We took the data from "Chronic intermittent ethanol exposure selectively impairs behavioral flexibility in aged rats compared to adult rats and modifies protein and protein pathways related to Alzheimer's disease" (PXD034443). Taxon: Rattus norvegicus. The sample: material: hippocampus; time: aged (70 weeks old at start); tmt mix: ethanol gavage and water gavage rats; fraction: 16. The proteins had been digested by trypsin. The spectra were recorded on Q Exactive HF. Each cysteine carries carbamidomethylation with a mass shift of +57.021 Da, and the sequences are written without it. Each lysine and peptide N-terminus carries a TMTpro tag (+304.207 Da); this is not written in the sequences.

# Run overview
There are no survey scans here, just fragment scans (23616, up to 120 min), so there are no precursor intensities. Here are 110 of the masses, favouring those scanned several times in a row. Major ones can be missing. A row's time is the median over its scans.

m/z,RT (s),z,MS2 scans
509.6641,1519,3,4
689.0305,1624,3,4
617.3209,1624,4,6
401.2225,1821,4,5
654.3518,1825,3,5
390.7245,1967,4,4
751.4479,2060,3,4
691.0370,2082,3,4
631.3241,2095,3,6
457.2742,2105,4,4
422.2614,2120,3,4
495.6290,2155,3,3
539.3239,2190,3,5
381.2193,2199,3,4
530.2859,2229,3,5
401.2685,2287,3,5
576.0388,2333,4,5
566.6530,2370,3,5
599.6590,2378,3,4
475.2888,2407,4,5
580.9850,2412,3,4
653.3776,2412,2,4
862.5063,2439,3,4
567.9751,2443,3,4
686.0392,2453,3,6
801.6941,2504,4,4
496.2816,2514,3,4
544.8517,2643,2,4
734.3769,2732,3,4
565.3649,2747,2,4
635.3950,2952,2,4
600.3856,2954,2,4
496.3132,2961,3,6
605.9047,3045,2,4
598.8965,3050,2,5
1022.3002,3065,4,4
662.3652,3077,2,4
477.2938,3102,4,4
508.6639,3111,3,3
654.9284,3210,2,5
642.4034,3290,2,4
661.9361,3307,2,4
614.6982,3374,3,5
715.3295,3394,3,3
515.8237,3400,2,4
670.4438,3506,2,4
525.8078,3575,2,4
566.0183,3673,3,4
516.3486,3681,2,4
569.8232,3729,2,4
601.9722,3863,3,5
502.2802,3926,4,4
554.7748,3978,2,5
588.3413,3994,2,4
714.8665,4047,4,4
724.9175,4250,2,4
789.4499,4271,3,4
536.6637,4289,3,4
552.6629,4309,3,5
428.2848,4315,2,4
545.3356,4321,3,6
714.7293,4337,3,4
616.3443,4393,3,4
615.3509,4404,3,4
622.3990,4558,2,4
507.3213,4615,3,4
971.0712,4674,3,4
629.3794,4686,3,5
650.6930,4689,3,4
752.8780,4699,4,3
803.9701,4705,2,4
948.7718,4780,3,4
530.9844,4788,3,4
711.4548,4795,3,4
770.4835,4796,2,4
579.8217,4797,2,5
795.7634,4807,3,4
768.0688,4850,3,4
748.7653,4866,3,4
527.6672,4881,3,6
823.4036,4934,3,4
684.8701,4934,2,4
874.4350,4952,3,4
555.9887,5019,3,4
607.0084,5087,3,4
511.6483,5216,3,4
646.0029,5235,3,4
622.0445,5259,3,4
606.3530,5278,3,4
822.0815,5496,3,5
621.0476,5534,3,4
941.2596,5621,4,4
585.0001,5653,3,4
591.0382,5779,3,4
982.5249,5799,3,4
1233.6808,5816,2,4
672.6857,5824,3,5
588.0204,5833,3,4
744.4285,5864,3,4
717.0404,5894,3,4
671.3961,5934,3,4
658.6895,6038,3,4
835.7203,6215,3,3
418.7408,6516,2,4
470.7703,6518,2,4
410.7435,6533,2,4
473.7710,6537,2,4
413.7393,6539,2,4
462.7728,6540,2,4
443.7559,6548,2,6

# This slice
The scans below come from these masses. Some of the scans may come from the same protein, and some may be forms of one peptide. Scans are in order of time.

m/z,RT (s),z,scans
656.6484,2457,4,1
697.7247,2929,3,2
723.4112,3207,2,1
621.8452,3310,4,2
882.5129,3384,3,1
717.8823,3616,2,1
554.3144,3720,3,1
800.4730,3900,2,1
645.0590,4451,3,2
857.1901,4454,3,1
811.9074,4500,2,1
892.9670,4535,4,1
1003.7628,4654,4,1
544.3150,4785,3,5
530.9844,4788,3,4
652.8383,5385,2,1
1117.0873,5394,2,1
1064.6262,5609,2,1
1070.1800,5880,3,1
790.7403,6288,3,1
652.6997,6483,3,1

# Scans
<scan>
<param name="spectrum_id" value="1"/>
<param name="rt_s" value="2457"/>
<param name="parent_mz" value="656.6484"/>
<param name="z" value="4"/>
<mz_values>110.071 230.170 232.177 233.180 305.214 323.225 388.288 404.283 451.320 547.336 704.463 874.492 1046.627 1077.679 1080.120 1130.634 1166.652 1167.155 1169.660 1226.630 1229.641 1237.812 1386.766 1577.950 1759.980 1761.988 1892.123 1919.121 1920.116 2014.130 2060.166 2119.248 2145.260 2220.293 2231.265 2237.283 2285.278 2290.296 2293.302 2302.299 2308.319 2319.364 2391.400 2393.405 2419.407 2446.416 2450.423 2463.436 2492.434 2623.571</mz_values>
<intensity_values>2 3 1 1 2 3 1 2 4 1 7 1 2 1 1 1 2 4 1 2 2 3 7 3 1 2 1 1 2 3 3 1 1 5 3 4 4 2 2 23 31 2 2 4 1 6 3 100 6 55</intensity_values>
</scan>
Shortlist: {"VTSLQGRPQDTKPGVK": "90%"}
Fragment matches: 2623.57 (parent), 1386.77 (b10), 704.46 (y4), 2220.29 (y15), 451.32 (y1), 1577.95 (y9), 1237.81 (y6), 1046.63 (b7), 305.21 (whole tag), 404.28 (b1), 1920.12 (b12), 2119.25 (y14), 1919.12 (y12), 1892.12 (a12)

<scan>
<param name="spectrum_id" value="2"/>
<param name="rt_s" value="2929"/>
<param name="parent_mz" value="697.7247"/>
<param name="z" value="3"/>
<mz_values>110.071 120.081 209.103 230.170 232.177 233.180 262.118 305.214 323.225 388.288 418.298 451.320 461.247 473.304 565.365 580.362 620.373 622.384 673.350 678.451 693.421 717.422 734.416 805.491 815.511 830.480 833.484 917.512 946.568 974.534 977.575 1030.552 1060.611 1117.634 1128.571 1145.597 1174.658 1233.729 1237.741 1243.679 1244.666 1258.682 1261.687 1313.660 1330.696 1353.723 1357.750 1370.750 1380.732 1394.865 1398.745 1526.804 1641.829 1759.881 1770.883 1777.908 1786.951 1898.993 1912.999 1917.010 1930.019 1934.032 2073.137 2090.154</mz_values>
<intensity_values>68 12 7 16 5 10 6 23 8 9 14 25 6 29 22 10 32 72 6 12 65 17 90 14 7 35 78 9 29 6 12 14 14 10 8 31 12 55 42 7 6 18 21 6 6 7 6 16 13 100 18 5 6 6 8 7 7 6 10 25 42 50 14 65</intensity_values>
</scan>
Shortlist: {"PAFNVINGGSHAGNK": "99%"}
Fragment matches: 734.42 (b4), 833.48 (b5), 622.38 (y3), 110.07 (immonium H), 693.42 (y4), 830.48 (y5), 620.37 (b3), 1145.60 (y9), 946.57 (b6), 473.30 (b2), 451.32 (y1), 305.21 (whole tag), 565.37 (y2), 1261.69 (b10), 1258.68 (y10), 1398.75 (b11), 1370.75 (a11), 1060.61 (b7), 805.49 (a5), 1380.73 (b11-H2O), 120.08 (immonium F), 1174.66 (b9), 1117.63 (b8), 917.51 (y6), 1128.57 (y9-NH3), 1243.68 (b10-H2O), 209.10 (internal-HA), 1244.67 (b10-NH3), 974.53 (y7), 1357.75 (y11), 262.12 (internal-FN), 1526.80 (b13)

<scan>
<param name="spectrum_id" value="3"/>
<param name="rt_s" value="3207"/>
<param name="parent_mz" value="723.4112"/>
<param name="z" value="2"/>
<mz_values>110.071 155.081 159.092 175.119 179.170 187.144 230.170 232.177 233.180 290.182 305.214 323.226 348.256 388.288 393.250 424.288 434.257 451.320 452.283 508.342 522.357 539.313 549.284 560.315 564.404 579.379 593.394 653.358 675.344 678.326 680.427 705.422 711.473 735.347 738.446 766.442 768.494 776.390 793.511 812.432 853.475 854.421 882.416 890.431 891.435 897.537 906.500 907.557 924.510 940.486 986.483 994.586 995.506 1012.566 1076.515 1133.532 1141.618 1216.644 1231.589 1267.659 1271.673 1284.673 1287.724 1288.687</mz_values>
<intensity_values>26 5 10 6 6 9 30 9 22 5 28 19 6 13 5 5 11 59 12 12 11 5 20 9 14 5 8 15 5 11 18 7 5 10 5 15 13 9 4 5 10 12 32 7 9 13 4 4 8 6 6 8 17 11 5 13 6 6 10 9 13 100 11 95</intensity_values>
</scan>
Shortlist: {"EDEGFIK": "99%"}
Fragment matches: 451.32 (y1), 882.42 (b5), 305.21 (whole tag), 549.28 (b2), 995.51 (b6), 564.40 (y2), 768.49 (y4), 897.54 (y5), 854.42 (a5), 434.26 (b1), 1012.57 (y6), 678.33 (b3), 735.35 (b4), 711.47 (y3)
Probable co-eluting peptide: FSNISAAK (2+), giving 522.36 (y2), 539.31 (b2), 593.39 (y3), 653.36 (b3), 680.43 (y4), 766.44 (b4), 793.51 (y5), 853.48 (b5), 907.56 (y6), 924.51 (b6), 994.59 (y7)

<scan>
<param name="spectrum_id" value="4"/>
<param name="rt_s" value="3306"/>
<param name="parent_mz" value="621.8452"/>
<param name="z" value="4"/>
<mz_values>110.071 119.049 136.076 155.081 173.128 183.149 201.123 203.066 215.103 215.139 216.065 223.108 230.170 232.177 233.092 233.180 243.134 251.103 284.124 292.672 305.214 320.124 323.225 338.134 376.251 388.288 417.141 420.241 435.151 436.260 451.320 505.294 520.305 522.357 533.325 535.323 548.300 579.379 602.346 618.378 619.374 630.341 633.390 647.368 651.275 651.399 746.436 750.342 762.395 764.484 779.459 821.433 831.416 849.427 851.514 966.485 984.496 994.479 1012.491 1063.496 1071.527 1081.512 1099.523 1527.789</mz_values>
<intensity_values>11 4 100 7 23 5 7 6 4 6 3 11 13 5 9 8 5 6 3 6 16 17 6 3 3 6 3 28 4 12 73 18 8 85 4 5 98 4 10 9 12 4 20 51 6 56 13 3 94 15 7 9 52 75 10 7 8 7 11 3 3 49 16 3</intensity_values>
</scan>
Shortlist: {"AELQPLPGETEHVAEAGK": "85%"}
Fragment matches: 451.32 (y1), 505.29 (b2), 305.21 (whole tag), 746.44 (b4), 110.07 (immonium H), 618.38 (b3), 779.46 (y5), 579.38 (y3), 376.25 (b1)

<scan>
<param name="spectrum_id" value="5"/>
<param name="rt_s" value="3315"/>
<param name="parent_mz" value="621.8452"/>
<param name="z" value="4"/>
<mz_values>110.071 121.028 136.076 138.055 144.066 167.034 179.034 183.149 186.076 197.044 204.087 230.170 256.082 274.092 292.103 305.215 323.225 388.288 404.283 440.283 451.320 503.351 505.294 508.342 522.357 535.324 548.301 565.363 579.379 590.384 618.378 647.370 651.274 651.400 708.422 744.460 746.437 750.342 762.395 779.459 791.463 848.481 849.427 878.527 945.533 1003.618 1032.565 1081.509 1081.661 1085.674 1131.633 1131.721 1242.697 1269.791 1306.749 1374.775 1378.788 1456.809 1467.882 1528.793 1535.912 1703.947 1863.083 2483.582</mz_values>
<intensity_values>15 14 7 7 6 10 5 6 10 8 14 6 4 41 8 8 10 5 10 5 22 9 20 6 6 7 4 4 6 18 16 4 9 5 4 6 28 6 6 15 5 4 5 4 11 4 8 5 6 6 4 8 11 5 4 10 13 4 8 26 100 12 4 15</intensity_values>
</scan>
Same precursor as scan 4 and at about the same time. Recurring here: that scan's b2, b3, b4, y1, y3 and y5.
Shortlist: {"AELQPLPGETEHVAEAGK": "99%"}
Fragment matches: 746.44 (b4), 1528.79 (y12), 451.32 (y1), 505.29 (b2), 590.38 (a3), 618.38 (b3), 110.07 (immonium H), 779.46 (y5), 651.27 (internal-PGETEH), 305.22 (whole tag), 508.34 (y2), 579.38 (y3), 878.53 (y6), 708.42 (y4)

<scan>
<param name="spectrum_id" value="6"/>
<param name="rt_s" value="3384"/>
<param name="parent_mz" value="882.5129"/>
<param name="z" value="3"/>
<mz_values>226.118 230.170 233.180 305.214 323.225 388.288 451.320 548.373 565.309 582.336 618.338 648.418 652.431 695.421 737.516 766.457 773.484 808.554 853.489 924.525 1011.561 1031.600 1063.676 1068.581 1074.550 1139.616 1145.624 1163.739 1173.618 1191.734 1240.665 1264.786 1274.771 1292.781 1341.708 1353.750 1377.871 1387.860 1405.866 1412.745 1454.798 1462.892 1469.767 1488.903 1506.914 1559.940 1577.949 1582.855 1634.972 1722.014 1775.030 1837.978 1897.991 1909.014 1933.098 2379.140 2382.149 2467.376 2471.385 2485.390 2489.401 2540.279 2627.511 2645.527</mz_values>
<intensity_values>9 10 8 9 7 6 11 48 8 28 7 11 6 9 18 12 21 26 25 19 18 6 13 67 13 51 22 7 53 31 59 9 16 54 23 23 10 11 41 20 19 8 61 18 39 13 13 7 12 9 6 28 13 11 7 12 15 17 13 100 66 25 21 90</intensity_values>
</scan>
Shortlist: {"KAPGTQTLTAGSASALPGVGPR": "99%"}
Fragment matches: 2645.53 (parent), 1068.58 (y12), 1240.67 (y14), 1292.78 (b7), 1139.62 (y13), 1405.87 (b8), 1506.91 (b9), 1191.73 (b6), 1837.98 (y20), 582.34 (y6), 808.55 (b2), 853.49 (y9), 1353.75 (y15), 924.53 (y10), 1454.80 (y16), 1011.56 (y11), 737.52 (b1), 1488.90 (b9-H2O), 1274.77 (b7-H2O), 1559.94 (b10-H2O), 1577.95 (b10), 1063.68 (b5), 766.46 (y8), 1634.97 (b11), 1387.86 (b8-H2O), 1909.01 (y21), 1377.87 (a8), 305.21 (whole tag), 1264.79 (a7), 1722.01 (b12), 226.12 (internal-APG), 695.42 (y7), 565.31 (y6-NH3), 1163.74 (a6), 1582.86 (y17), 1933.10 (b15-H2O), 1775.03 (b13-H2O)

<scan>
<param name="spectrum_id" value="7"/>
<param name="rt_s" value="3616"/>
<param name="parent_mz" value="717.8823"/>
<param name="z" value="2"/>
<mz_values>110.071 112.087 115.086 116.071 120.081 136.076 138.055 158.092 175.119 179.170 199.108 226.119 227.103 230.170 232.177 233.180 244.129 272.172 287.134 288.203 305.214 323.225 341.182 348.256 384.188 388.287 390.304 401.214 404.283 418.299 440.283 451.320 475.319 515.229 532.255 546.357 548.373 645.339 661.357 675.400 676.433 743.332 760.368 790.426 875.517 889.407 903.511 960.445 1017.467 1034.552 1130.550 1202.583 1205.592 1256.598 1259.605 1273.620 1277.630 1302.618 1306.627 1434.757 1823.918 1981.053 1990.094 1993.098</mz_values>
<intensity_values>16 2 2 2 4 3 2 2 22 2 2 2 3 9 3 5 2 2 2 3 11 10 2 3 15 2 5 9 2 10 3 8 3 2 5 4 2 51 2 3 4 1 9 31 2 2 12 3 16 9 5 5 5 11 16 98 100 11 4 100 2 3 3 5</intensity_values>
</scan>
Shortlist: {"LGAEDIMPER": "99%"}
Fragment matches: 1434.76 (parent), 645.34 (y5), 790.43 (b5), 175.12 (y1), 1017.47 (y9), 384.19 (y3-NH3), 903.51 (b6), 305.21 (whole tag), 418.30 (b1), 1034.55 (b7), 760.37 (y6), 401.21 (y3), 390.30 (a1), 532.26 (y4), 546.36 (b3), 675.40 (b4), 475.32 (b2), 960.45 (y8), 515.23 (y4-NH3), 287.13 (y2-NH3), 875.52 (a6), 158.09 (y1-NH3), 889.41 (y7), 112.09 (immonium R-NH3), 743.33 (y6-NH3)

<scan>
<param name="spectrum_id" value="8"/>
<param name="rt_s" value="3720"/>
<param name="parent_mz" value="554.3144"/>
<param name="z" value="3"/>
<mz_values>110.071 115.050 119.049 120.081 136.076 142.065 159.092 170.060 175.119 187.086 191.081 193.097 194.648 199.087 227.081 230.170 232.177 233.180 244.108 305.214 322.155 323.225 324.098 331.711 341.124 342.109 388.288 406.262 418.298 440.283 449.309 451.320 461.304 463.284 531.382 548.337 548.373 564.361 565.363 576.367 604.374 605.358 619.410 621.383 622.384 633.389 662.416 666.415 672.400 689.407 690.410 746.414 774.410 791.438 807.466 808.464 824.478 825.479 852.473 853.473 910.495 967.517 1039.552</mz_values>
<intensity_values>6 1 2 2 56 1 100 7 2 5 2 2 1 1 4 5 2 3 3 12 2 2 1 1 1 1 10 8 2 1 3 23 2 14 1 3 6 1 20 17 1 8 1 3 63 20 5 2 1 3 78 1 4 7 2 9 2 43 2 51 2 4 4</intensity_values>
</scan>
Shortlist: {"TGLGGYWGNK": "99%"}
Fragment matches: 159.09 (immonium W), 690.41 (b5), 622.38 (y3), 136.08 (immonium Y), 853.47 (b6), 825.48 (a6), 451.32 (y1), 565.36 (y2), 633.39 (b4), 576.37 (b3), 463.28 (b2), 305.21 (whole tag), 808.46 (y4), 605.36 (y3-NH3), 406.26 (b1), 791.44 (y4-NH3), 548.37 (a3), 662.42 (a5), 1039.55 (b7), 548.34 (y2-NH3), 244.11 (internal-WG), 604.37 (y3-H2O), 672.40 (b5-H2O), 115.05 (internal-GG)

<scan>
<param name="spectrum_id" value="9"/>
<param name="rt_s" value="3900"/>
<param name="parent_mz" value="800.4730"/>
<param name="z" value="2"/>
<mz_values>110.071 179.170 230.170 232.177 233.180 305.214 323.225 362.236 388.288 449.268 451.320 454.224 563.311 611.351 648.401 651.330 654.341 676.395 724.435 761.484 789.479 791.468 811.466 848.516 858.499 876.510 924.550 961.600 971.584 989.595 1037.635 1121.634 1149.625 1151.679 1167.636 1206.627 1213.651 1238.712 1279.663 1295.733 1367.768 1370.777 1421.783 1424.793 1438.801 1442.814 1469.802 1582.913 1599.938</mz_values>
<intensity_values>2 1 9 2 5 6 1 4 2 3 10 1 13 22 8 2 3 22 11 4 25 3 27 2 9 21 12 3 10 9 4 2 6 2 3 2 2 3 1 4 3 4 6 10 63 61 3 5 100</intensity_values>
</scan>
Shortlist: {"GSNLLSICK": "99%"}
Fragment matches: 1599.94 (parent), 811.47 (y4), 789.48 (b5), 611.35 (y2), 676.40 (b4), 876.51 (b6), 563.31 (b3), 924.55 (y5), 724.44 (y3), 451.32 (y1), 971.58 (b7-H2O), 858.50 (b6-H2O), 989.60 (b7), 648.40 (a4), 305.21 (whole tag), 1149.63 (b8), 1037.64 (y6), 362.24 (b1), 761.48 (a5), 791.47 (parent-H2O++), 449.27 (b2), 961.60 (a7), 1238.71 (y8), 1151.68 (y7), 848.52 (a6), 1121.63 (a8)

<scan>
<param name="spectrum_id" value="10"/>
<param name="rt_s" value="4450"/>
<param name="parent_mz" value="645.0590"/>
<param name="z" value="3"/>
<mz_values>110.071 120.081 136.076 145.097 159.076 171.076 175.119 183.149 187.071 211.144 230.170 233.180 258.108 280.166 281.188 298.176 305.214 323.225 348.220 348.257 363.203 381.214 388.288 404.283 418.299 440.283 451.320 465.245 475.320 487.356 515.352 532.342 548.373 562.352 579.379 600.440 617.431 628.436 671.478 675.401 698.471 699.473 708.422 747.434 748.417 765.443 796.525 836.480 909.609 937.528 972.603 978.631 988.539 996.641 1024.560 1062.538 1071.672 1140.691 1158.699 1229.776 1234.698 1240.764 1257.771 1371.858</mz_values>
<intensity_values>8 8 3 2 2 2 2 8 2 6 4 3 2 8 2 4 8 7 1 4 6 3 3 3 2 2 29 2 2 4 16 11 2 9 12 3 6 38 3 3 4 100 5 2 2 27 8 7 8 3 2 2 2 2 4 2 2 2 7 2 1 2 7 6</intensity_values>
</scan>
Shortlist: {"PILAPLSTAGEQK": "99%"}
Fragment matches: 699.47 (b4), 628.44 (b3), 451.32 (y1), 765.44 (y4), 515.35 (b2), 579.38 (y2), 562.35 (y2-NH3), 909.61 (b6), 305.21 (whole tag), 183.15 (internal-PL-CO), 280.17 (internal-PLS-H2O), 796.53 (b5), 836.48 (y5), 211.14 (internal-PL), 708.42 (y3), 298.18 (internal-PLS), 487.36 (a2), 1024.56 (y7), 937.53 (y6), 671.48 (a4), 600.44 (a3), 187.07 (internal-GE), 978.63 (b7-H2O), 748.42 (y4-NH3), 996.64 (b7), 747.43 (y4-H2O), 258.11 (internal-EQ), 159.08 (internal-GE-CO), 1234.70 (y9)

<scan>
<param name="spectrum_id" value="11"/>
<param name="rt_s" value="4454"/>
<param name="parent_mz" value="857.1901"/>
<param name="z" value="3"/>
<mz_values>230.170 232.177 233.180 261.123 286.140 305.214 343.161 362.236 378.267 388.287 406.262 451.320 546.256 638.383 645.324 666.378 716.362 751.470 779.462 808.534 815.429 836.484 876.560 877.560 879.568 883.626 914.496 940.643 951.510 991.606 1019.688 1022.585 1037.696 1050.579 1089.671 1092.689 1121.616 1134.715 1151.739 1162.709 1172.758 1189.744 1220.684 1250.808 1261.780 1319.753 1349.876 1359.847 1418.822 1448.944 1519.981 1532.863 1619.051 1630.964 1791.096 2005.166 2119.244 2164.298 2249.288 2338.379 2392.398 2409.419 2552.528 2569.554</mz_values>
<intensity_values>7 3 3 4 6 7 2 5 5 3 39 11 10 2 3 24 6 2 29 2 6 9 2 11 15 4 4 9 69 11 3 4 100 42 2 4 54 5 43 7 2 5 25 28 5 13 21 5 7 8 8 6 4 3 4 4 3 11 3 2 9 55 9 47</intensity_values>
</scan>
Shortlist: {"TPYLGDVAVVVNPGKK": "99%"}
Fragment matches: 1037.70 (y4), 951.51 (b6), 1121.62 (b8), 2569.55 (parent), 1151.74 (y5), 1050.58 (b7), 406.26 (b1), 779.46 (b4), 1250.81 (y6), 1220.68 (b9), 666.38 (b3), 1349.88 (y7), 1319.75 (b10), 451.32 (y1), 2164.30 (y15), 546.26 (internal-PYLGD), 940.64 (y3), 836.48 (b5), 1448.94 (y8), 1519.98 (y9), 1418.82 (b11), 305.21 (whole tag), 1532.86 (b12), 286.14 (internal-LGD), 378.27 (a1), 1134.72 (y5-NH3), 1022.59 (a7), 883.63 (y2), 1619.05 (y10), 1791.10 (y12), 261.12 (internal-PY), 645.32 (internal-PYLGDV), 1019.69 (y4-H2O), 2119.24 (b15), 638.38 (a3), 751.47 (a4), 343.16 (internal-GDVA)

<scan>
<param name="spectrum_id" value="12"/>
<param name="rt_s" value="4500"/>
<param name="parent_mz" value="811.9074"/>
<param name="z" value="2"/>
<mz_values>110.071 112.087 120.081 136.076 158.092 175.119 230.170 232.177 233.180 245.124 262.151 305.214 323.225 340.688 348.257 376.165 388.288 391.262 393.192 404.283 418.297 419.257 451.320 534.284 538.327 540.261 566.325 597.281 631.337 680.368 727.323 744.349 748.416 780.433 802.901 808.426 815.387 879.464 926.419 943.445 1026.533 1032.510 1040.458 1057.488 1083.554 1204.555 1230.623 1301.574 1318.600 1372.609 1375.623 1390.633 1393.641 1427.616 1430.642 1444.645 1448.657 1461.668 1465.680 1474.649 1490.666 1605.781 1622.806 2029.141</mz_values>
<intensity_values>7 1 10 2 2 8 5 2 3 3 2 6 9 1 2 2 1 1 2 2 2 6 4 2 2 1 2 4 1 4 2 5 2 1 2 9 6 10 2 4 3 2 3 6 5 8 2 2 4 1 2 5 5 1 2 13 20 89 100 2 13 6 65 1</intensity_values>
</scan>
Shortlist: {"NFNQAFGFMSR": "99%"}
Fragment matches: 1622.81 (parent), 120.08 (immonium F), 879.46 (b5), 808.43 (b4), 1204.56 (y10), 175.12 (y1), 419.26 (b1), 1057.49 (y9), 305.21 (whole tag), 815.39 (y7), 1083.55 (b7), 744.35 (y6), 943.45 (y8), 597.28 (y5), 680.37 (b3), 1026.53 (b6), 245.12 (y2-NH3), 1040.46 (y9-NH3), 566.33 (b2), 376.17 (y3-NH3), 1230.62 (b8), 158.09 (y1-NH3), 802.90 (parent-H2O++), 538.33 (a2), 926.42 (y8-NH3), 262.15 (y2), 393.19 (y3), 727.32 (y6-NH3), 112.09 (immonium R-NH3), 780.43 (a4), 391.26 (a1), 540.26 (y4)

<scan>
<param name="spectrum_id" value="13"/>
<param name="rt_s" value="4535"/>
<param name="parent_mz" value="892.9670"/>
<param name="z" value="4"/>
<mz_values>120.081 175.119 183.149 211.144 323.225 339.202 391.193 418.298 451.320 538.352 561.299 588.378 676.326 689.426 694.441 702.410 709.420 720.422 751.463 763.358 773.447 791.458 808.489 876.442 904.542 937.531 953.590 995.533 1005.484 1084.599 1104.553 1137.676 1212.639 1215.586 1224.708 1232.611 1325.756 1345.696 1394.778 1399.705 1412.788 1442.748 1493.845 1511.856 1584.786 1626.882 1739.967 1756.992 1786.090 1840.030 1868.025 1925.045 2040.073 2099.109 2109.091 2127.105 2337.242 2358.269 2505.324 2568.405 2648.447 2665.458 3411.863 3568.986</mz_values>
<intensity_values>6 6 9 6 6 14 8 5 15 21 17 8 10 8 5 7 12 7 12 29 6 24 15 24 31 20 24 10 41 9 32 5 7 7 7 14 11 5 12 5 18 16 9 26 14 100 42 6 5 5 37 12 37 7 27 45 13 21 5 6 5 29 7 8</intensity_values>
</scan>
Shortlist: {"ESKPSSTSVDLQGDSPLQVEISDAVSER": "99%"}
Fragment matches: 1626.88 (b10), 2127.11 (b15), 1739.97 (b11), 1005.48 (y9), 1868.03 (b12), 2040.07 (b14), 1104.55 (y10), 763.36 (y7), 2109.09 (b15-H2O), 1511.86 (b9), 953.59 (b3), 876.44 (y8), 1412.79 (b8), 561.30 (y5), 1442.75 (y13), 1232.61 (y11), 339.20 (internal-PLQ), 2337.24 (b17), 1394.78 (b8-H2O), 1925.05 (b13), 1325.76 (b7), 676.33 (y6), 183.15 (internal-PL-CO), 1493.85 (b9-H2O), 391.19 (y3), 1224.71 (b6), 2099.11 (a15), 1215.59 (y11-NH3), 175.12 (y1), 211.14 (internal-PL), 1137.68 (b5), 1345.70 (y12), 1840.03 (a12)

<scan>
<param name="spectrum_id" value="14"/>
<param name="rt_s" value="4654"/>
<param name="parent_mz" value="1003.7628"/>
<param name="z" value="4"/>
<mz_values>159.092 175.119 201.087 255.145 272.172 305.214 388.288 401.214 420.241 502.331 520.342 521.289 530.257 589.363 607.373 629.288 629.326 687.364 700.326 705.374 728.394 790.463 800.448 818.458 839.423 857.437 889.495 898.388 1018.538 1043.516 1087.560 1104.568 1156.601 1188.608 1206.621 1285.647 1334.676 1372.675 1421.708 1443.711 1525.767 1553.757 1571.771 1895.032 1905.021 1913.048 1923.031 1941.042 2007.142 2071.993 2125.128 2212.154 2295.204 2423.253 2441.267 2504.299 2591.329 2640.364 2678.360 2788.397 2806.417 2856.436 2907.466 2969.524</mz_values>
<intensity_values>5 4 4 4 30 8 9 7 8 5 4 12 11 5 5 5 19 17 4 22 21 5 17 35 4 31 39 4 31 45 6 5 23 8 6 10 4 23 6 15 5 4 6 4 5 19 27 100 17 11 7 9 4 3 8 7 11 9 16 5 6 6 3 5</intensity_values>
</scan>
Shortlist: {"DTPSLAESTQSSKPSSTQQASELWEVVEEPR": "99%"}
Fragment matches: 1941.04 (b13), 1043.52 (y8), 889.50 (b6), 818.46 (b5), 857.44 (y7), 1018.54 (b7), 272.17 (y2), 1923.03 (b13-H2O), 1372.68 (y11), 1156.60 (y9), 705.37 (b4), 728.39 (y6), 1913.05 (a13), 629.33 (y5), 800.45 (b5-H2O), 687.36 (b4-H2O), 2678.36 (y21), 1443.71 (y12), 521.29 (b2), 2071.99 (y18), 530.26 (y4), 2591.33 (y20), 1285.65 (y10), 2640.36 (b20), 2212.15 (b16), 1188.61 (b9-H2O), 2441.27 (b18), 420.24 (b1), 305.21 (whole tag), 2125.13 (b15), 401.21 (y3), 2504.30 (y19), 1571.77 (y13), 1421.71 (b11), 1206.62 (b9), 2806.42 (y22), 1087.56 (b8-H2O), 2856.44 (b22), 159.09 (immonium W), 2788.40 (y22-H2O), 502.33 (internal-SK-H2O), 589.36 (internal-SSK-H2O), 629.29 (internal-PSSTQQ), 790.46 (a5), 2969.52 (b23), 607.37 (internal-SSK), 201.09 (internal-AE), 255.15 (y2-NH3), 175.12 (y1), 1334.68 (b10), 520.34 (internal-SK), 2295.20 (b17-H2O), 839.42 (y7-H2O), 1553.76 (y13-H2O), 2423.25 (b18-H2O), 2907.47 (y23)

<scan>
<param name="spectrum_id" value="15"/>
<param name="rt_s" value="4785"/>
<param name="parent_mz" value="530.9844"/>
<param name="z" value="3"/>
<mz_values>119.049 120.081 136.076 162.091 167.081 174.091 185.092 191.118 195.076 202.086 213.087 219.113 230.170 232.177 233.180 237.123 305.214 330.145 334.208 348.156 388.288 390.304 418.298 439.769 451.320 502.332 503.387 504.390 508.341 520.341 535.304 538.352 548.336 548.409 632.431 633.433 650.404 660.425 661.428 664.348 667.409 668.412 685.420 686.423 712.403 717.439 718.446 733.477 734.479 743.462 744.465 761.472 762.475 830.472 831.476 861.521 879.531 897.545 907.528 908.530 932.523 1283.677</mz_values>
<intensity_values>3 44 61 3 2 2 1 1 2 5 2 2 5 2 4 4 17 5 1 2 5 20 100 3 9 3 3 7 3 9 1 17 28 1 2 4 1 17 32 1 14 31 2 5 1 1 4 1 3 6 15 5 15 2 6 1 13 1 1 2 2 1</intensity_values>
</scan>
Shortlist: unknown

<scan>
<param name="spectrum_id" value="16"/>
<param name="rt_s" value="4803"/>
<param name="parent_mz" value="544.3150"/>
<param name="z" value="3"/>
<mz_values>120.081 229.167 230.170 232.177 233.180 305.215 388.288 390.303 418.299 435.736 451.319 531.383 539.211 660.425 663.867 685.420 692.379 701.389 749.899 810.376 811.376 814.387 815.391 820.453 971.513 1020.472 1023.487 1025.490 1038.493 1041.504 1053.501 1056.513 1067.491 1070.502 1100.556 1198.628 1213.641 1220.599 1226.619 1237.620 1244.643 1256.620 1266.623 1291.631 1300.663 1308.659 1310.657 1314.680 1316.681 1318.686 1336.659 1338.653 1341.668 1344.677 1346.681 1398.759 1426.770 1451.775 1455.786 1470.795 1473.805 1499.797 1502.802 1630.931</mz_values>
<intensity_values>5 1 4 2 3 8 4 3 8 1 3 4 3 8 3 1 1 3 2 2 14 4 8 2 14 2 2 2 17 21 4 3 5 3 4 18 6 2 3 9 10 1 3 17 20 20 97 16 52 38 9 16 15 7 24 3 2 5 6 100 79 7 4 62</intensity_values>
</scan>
Shortlist: unidentified

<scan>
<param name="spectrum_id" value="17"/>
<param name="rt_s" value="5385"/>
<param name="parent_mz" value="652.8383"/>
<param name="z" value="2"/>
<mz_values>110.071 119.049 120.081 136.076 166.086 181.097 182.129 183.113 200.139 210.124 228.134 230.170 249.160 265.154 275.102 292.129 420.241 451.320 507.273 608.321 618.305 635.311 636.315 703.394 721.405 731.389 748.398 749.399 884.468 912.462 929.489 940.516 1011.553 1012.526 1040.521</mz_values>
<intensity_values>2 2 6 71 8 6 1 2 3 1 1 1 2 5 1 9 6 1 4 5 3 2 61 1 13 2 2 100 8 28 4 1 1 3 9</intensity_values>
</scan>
Shortlist: {"DSELYQVF": "99%"}
Fragment matches: 749.40 (b4), 136.08 (immonium Y), 636.32 (b3), 912.46 (b5), 721.41 (a4), 292.13 (internal-YQ), 1040.52 (b6), 884.47 (a5), 166.09 (y1), 420.24 (b1), 120.08 (immonium F), 608.32 (a3), 265.15 (y2), 507.27 (b2), 200.14 (internal-QV-CO), 618.31 (b3-H2O), 1012.53 (a6), 731.39 (b4-H2O), 228.13 (internal-QV)

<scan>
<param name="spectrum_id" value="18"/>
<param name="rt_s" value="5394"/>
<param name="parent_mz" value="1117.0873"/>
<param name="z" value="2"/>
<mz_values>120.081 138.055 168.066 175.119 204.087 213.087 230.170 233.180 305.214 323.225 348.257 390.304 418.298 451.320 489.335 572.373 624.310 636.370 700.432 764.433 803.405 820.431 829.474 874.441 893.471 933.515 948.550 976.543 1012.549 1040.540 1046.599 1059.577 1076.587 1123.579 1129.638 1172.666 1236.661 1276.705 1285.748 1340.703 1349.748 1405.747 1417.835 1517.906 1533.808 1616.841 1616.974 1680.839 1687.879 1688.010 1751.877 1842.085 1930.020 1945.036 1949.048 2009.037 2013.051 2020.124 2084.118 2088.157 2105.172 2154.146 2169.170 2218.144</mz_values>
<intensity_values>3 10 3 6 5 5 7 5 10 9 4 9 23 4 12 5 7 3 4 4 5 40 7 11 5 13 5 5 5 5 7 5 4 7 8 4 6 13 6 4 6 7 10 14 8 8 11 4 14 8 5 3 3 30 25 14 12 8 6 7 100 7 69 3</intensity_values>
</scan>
Shortlist: {"LAM[Oxidation]QEFM[Oxidation]ILPVGASSFR": "99%"}
Fragment matches: 820.43 (y8), 418.30 (b1), 1276.71 (y12-CH4SO), 933.52 (y9), 489.34 (b2), 305.21 (whole tag), 390.30 (a1), 1129.64 (y11-CH4SO), 1533.81 (y14-CH4SO), 829.47 (b5-CH4SO), 624.31 (y6), 1123.58 (b7-CH4SO), 1046.60 (y10), 1405.75 (y13-CH4SO), 1349.75 (b9-CH4SO), 1236.66 (b8-CH4SO), 175.12 (y1), 1751.88 (y16-CH4SO), 893.47 (b5), 1012.55 (a6), 1040.54 (b6), 976.54 (b6-CH4SO), 572.37 (b3-CH4SO), 803.41 (y8-NH3), 700.43 (b4-CH4SO), 1680.84 (y15-CH4SO), 764.43 (b4), 1340.70 (y12), 636.37 (b3), 120.08 (immonium F)

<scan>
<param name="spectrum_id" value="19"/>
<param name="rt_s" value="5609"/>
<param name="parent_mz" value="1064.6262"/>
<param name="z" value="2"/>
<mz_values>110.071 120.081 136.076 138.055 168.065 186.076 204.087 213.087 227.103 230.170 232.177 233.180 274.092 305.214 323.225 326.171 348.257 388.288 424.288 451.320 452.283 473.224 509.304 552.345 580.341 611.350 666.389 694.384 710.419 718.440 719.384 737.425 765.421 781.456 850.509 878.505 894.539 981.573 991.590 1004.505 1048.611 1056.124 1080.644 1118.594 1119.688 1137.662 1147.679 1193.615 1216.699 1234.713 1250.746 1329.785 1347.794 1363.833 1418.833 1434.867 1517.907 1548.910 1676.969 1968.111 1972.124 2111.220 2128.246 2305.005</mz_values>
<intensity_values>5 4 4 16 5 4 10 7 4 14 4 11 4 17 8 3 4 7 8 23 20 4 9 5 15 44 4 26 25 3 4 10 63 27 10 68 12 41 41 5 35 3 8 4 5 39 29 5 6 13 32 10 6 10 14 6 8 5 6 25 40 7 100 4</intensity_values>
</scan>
Shortlist: {"FGANAILGVSLAVCK": "99%"}
Fragment matches: 2128.25 (parent), 878.51 (b6), 765.42 (b5), 611.35 (y2), 981.57 (y6), 991.59 (b7), 1137.66 (y8), 1048.61 (b8), 1250.75 (y9), 1147.68 (b9), 781.46 (y4), 694.38 (b4), 710.42 (y3), 451.32 (y1), 452.28 (b1), 305.21 (whole tag), 580.34 (b3), 1418.83 (b12), 1234.71 (b10), 894.54 (y5), 1329.79 (b11-H2O), 1363.83 (y10), 737.43 (a5), 850.51 (a6), 509.30 (b2), 1517.91 (b13), 1080.64 (y7), 424.29 (a1), 1434.87 (y11), 1676.97 (y14), 1347.79 (b11), 1216.70 (b10-H2O), 1119.69 (a9), 552.35 (a3), 1548.91 (y12), 666.39 (a4), 120.08 (immonium F)

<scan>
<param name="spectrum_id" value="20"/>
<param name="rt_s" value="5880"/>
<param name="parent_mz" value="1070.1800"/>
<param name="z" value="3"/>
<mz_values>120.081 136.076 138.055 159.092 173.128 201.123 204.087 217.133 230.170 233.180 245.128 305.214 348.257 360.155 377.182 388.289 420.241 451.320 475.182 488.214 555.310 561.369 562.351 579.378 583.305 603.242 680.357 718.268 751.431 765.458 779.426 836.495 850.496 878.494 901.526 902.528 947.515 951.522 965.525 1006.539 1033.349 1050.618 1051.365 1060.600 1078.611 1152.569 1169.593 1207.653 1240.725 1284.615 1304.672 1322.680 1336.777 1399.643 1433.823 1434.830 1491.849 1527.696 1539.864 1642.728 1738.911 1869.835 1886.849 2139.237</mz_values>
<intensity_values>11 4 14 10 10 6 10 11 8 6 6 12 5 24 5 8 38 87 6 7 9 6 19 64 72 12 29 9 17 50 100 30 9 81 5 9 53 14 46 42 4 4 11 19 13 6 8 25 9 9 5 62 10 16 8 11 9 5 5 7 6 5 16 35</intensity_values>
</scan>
Shortlist: {"DYPVVSIEDPFDQDDW[Dioxidation]DAWQK": "90%"}
Fragment matches: 779.43 (b4), 451.32 (y1), 878.49 (b5), 583.31 (b2), 579.38 (y2), 1322.68 (b9), 947.52 (b6-H2O), 765.46 (y3), 965.53 (b6), 420.24 (b1), 836.50 (y4), 680.36 (b3), 1207.65 (b8), 360.16 (internal-DPF), 562.35 (y2-NH3), 1060.60 (b7-H2O), 751.43 (a4), 1886.85 (y12), 1399.64 (y8), 951.52 (y5), 1078.61 (b7), 305.21 (whole tag), 603.24 (internal-PFDQD), 217.13 (internal-PF-CO), 120.08 (immonium F), 159.09 (immonium W), 173.13 (internal-SI-CO), 718.27 (internal-PFDQDD), 555.31 (a2), 850.50 (a5), 1284.62 (y7), 1169.59 (y6), 1642.73 (y10), 488.21 (internal-PFDQ), 201.12 (internal-SI), 475.18 (internal-DPFD), 245.13 (internal-PF), 1152.57 (y6-NH3), 561.37 (y2-H2O), 1869.84 (y12-NH3), 1527.70 (y9), 1304.67 (b9-H2O), 136.08 (immonium Y), 1050.62 (a7)

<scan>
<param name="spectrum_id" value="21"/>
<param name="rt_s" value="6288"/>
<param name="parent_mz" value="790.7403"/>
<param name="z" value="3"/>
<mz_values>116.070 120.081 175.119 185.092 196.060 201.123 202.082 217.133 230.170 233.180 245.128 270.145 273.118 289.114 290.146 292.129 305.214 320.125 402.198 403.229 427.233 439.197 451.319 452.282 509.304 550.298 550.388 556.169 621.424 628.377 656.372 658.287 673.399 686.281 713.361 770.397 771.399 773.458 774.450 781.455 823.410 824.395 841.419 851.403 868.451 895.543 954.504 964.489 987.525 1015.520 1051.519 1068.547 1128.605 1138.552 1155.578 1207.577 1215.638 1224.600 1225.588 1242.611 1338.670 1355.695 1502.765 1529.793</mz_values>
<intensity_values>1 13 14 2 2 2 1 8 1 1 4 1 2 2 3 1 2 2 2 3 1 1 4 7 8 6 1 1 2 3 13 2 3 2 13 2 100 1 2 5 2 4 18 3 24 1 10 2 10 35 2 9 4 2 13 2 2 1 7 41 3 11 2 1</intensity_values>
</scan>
Shortlist: {"FGFDPFISSNIQYFLDR": "99%"}
Fragment matches: 771.40 (b4), 1242.61 (y10), 1015.52 (b6), 868.45 (b5), 841.42 (y6), 175.12 (y1), 1155.58 (y9), 120.08 (immonium F), 656.37 (b3), 713.36 (y5), 1355.70 (y11), 987.53 (a6), 954.50 (y7), 1068.55 (y8), 509.30 (b2), 217.13 (internal-PF-CO), 1225.59 (y10-NH3), 452.28 (b1), 550.30 (y4), 824.40 (y6-NH3), 245.13 (internal-PF), 1128.61 (b7), 628.38 (a3), 403.23 (y3), 290.15 (y2), 1338.67 (y11-NH3), 402.20 (internal-ISSN), 320.13 (internal-GFD), 1502.77 (y12), 1138.55 (y9-NH3), 823.41 (y6-H2O), 305.21 (whole tag), 273.12 (y2-NH3), 201.12 (internal-IS), 1215.64 (b8), 289.11 (internal-SSN), 1051.52 (y8-NH3), 202.08 (internal-SN), 1224.60 (y10-H2O), 292.13 (internal-QY), 1529.79 (b11), 439.20 (internal-QYF)

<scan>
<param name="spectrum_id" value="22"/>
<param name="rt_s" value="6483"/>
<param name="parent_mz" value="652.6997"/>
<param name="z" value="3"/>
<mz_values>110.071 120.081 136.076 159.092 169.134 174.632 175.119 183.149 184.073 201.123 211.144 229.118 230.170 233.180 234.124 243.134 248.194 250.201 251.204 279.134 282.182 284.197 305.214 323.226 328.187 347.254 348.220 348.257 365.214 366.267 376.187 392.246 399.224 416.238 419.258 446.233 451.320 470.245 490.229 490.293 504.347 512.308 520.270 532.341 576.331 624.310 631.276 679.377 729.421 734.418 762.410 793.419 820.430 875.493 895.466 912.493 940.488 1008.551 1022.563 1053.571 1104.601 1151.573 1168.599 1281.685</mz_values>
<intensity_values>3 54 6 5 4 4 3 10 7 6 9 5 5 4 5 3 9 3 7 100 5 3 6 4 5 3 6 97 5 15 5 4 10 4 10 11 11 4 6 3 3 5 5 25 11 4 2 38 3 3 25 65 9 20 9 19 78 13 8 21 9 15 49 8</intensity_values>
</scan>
Shortlist: {"NIM[Oxidation]NFIDIVAIIPY": "99%"}
Fragment matches: 279.13 (y2), 940.49 (b5), 793.42 (b4), 120.08 (immonium F), 1168.60 (b7), 679.38 (b3), 532.34 (b2), 1053.57 (b6), 912.49 (a5), 1151.57 (b7-NH3), 399.22 (internal-DIVA), 183.15 (internal-IP-CO), 419.26 (b1), 211.14 (internal-IP), 1104.60 (b7-CH4SO), 1281.69 (b8), 490.23 (internal-NFID), 305.21 (whole tag), 136.08 (immonium Y), 201.12 (internal-ID-CO), 328.19 (internal-DIV), 376.19 (internal-FID), 229.12 (internal-ID), 729.42 (b4-CH4SO), 504.35 (a2), 284.20 (internal-IVA)

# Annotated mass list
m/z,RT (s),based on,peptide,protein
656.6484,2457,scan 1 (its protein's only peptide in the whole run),VTSLQGRPQDTKPGVK,Rbm33 (rests on one peptide)
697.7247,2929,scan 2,PAFNVINGGSHAGNK,Eno1 (or a close relative)
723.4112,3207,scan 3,EDEGFIK,Kcna1 (or a close relative)
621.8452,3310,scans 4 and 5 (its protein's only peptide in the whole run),AELQPLPGETEHVAEAGK,Mgarp (rests on one peptide)
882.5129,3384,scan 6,KAPGTQTLTAGSASALPGVGPR,Osbpl7
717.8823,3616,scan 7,LGAEDIMPER,Osbpl7
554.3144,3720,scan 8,TGLGGYWGNK,Inpp5j
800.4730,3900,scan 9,GSNLLSICK,Plp1
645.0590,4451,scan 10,PILAPLSTAGEQK,Inpp5j
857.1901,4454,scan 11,TPYLGDVAVVVNPGKK,Dpysl5
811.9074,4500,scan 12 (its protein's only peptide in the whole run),NFNQAFGFMSR,4a-hydroxytetrahydrobiopterin dehydratase (A6KAP8) (rests on one peptide)
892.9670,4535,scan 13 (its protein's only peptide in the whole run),ESKPSSTSVDLQGDSPLQVEISDAVSER,Snx32 (rests on one peptide)
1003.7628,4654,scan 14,DTPSLAESTQSSKPSSTQQASELWEVVEEPR,Osbpl7
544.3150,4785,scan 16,not assigned,-
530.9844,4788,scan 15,not assigned,-
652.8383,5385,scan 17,DSELYQVF,Dpysl5
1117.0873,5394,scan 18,LAM[Oxidation]QEFM[Oxidation]ILPVGASSFR,Eno1
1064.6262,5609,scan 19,FGANAILGVSLAVCK,Eno1 (or a close relative)
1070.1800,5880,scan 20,DYPVVSIEDPFDQDDW[Dioxidation]DAWQK,Eno1
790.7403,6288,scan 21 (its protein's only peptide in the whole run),FGFDPFISSNIQYFLDR,Pdk3 (rests on one peptide)
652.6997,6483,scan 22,NIM[Oxidation]NFIDIVAIIPY,Kcna1

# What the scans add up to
- Scans 2, 18, 19 and 20: 4 peptides of Alpha-enolase (Eno1, P04764). These scans cover residues 106-120, 148-179 and 286-306 of its 434 residues. 2 of the peptides could also come from a close relative.
- Scans 3 and 22: 2 peptides of Potassium voltage-gated channel subfamily A member 1 (Kcna1, P10499). These scans cover residues 132-138 and 252-265 of its 495 residues. 1 of the peptides could also come from a close relative.
- Scans 6, 7 and 14: 3 peptides of Oxysterol-binding protein (Osbpl7, A0ABK0L2K0). These scans cover residues 7-37, 40-49 and 155-176 of its 837 residues.
- Scans 8 and 10: 2 peptides of Phosphatidylinositol 4,5-bisphosphate 5-phosphatase A (Inpp5j, Q9JMC1). These scans cover residues 84-96 and 526-535 of its 1001 residues.
- Scans 11 and 17: 2 peptides of Dihydropyrimidinase-related protein 5 (Dpysl5, Q9JHU0). These scans cover residues 171-178 and 490-505 of its 564 residues.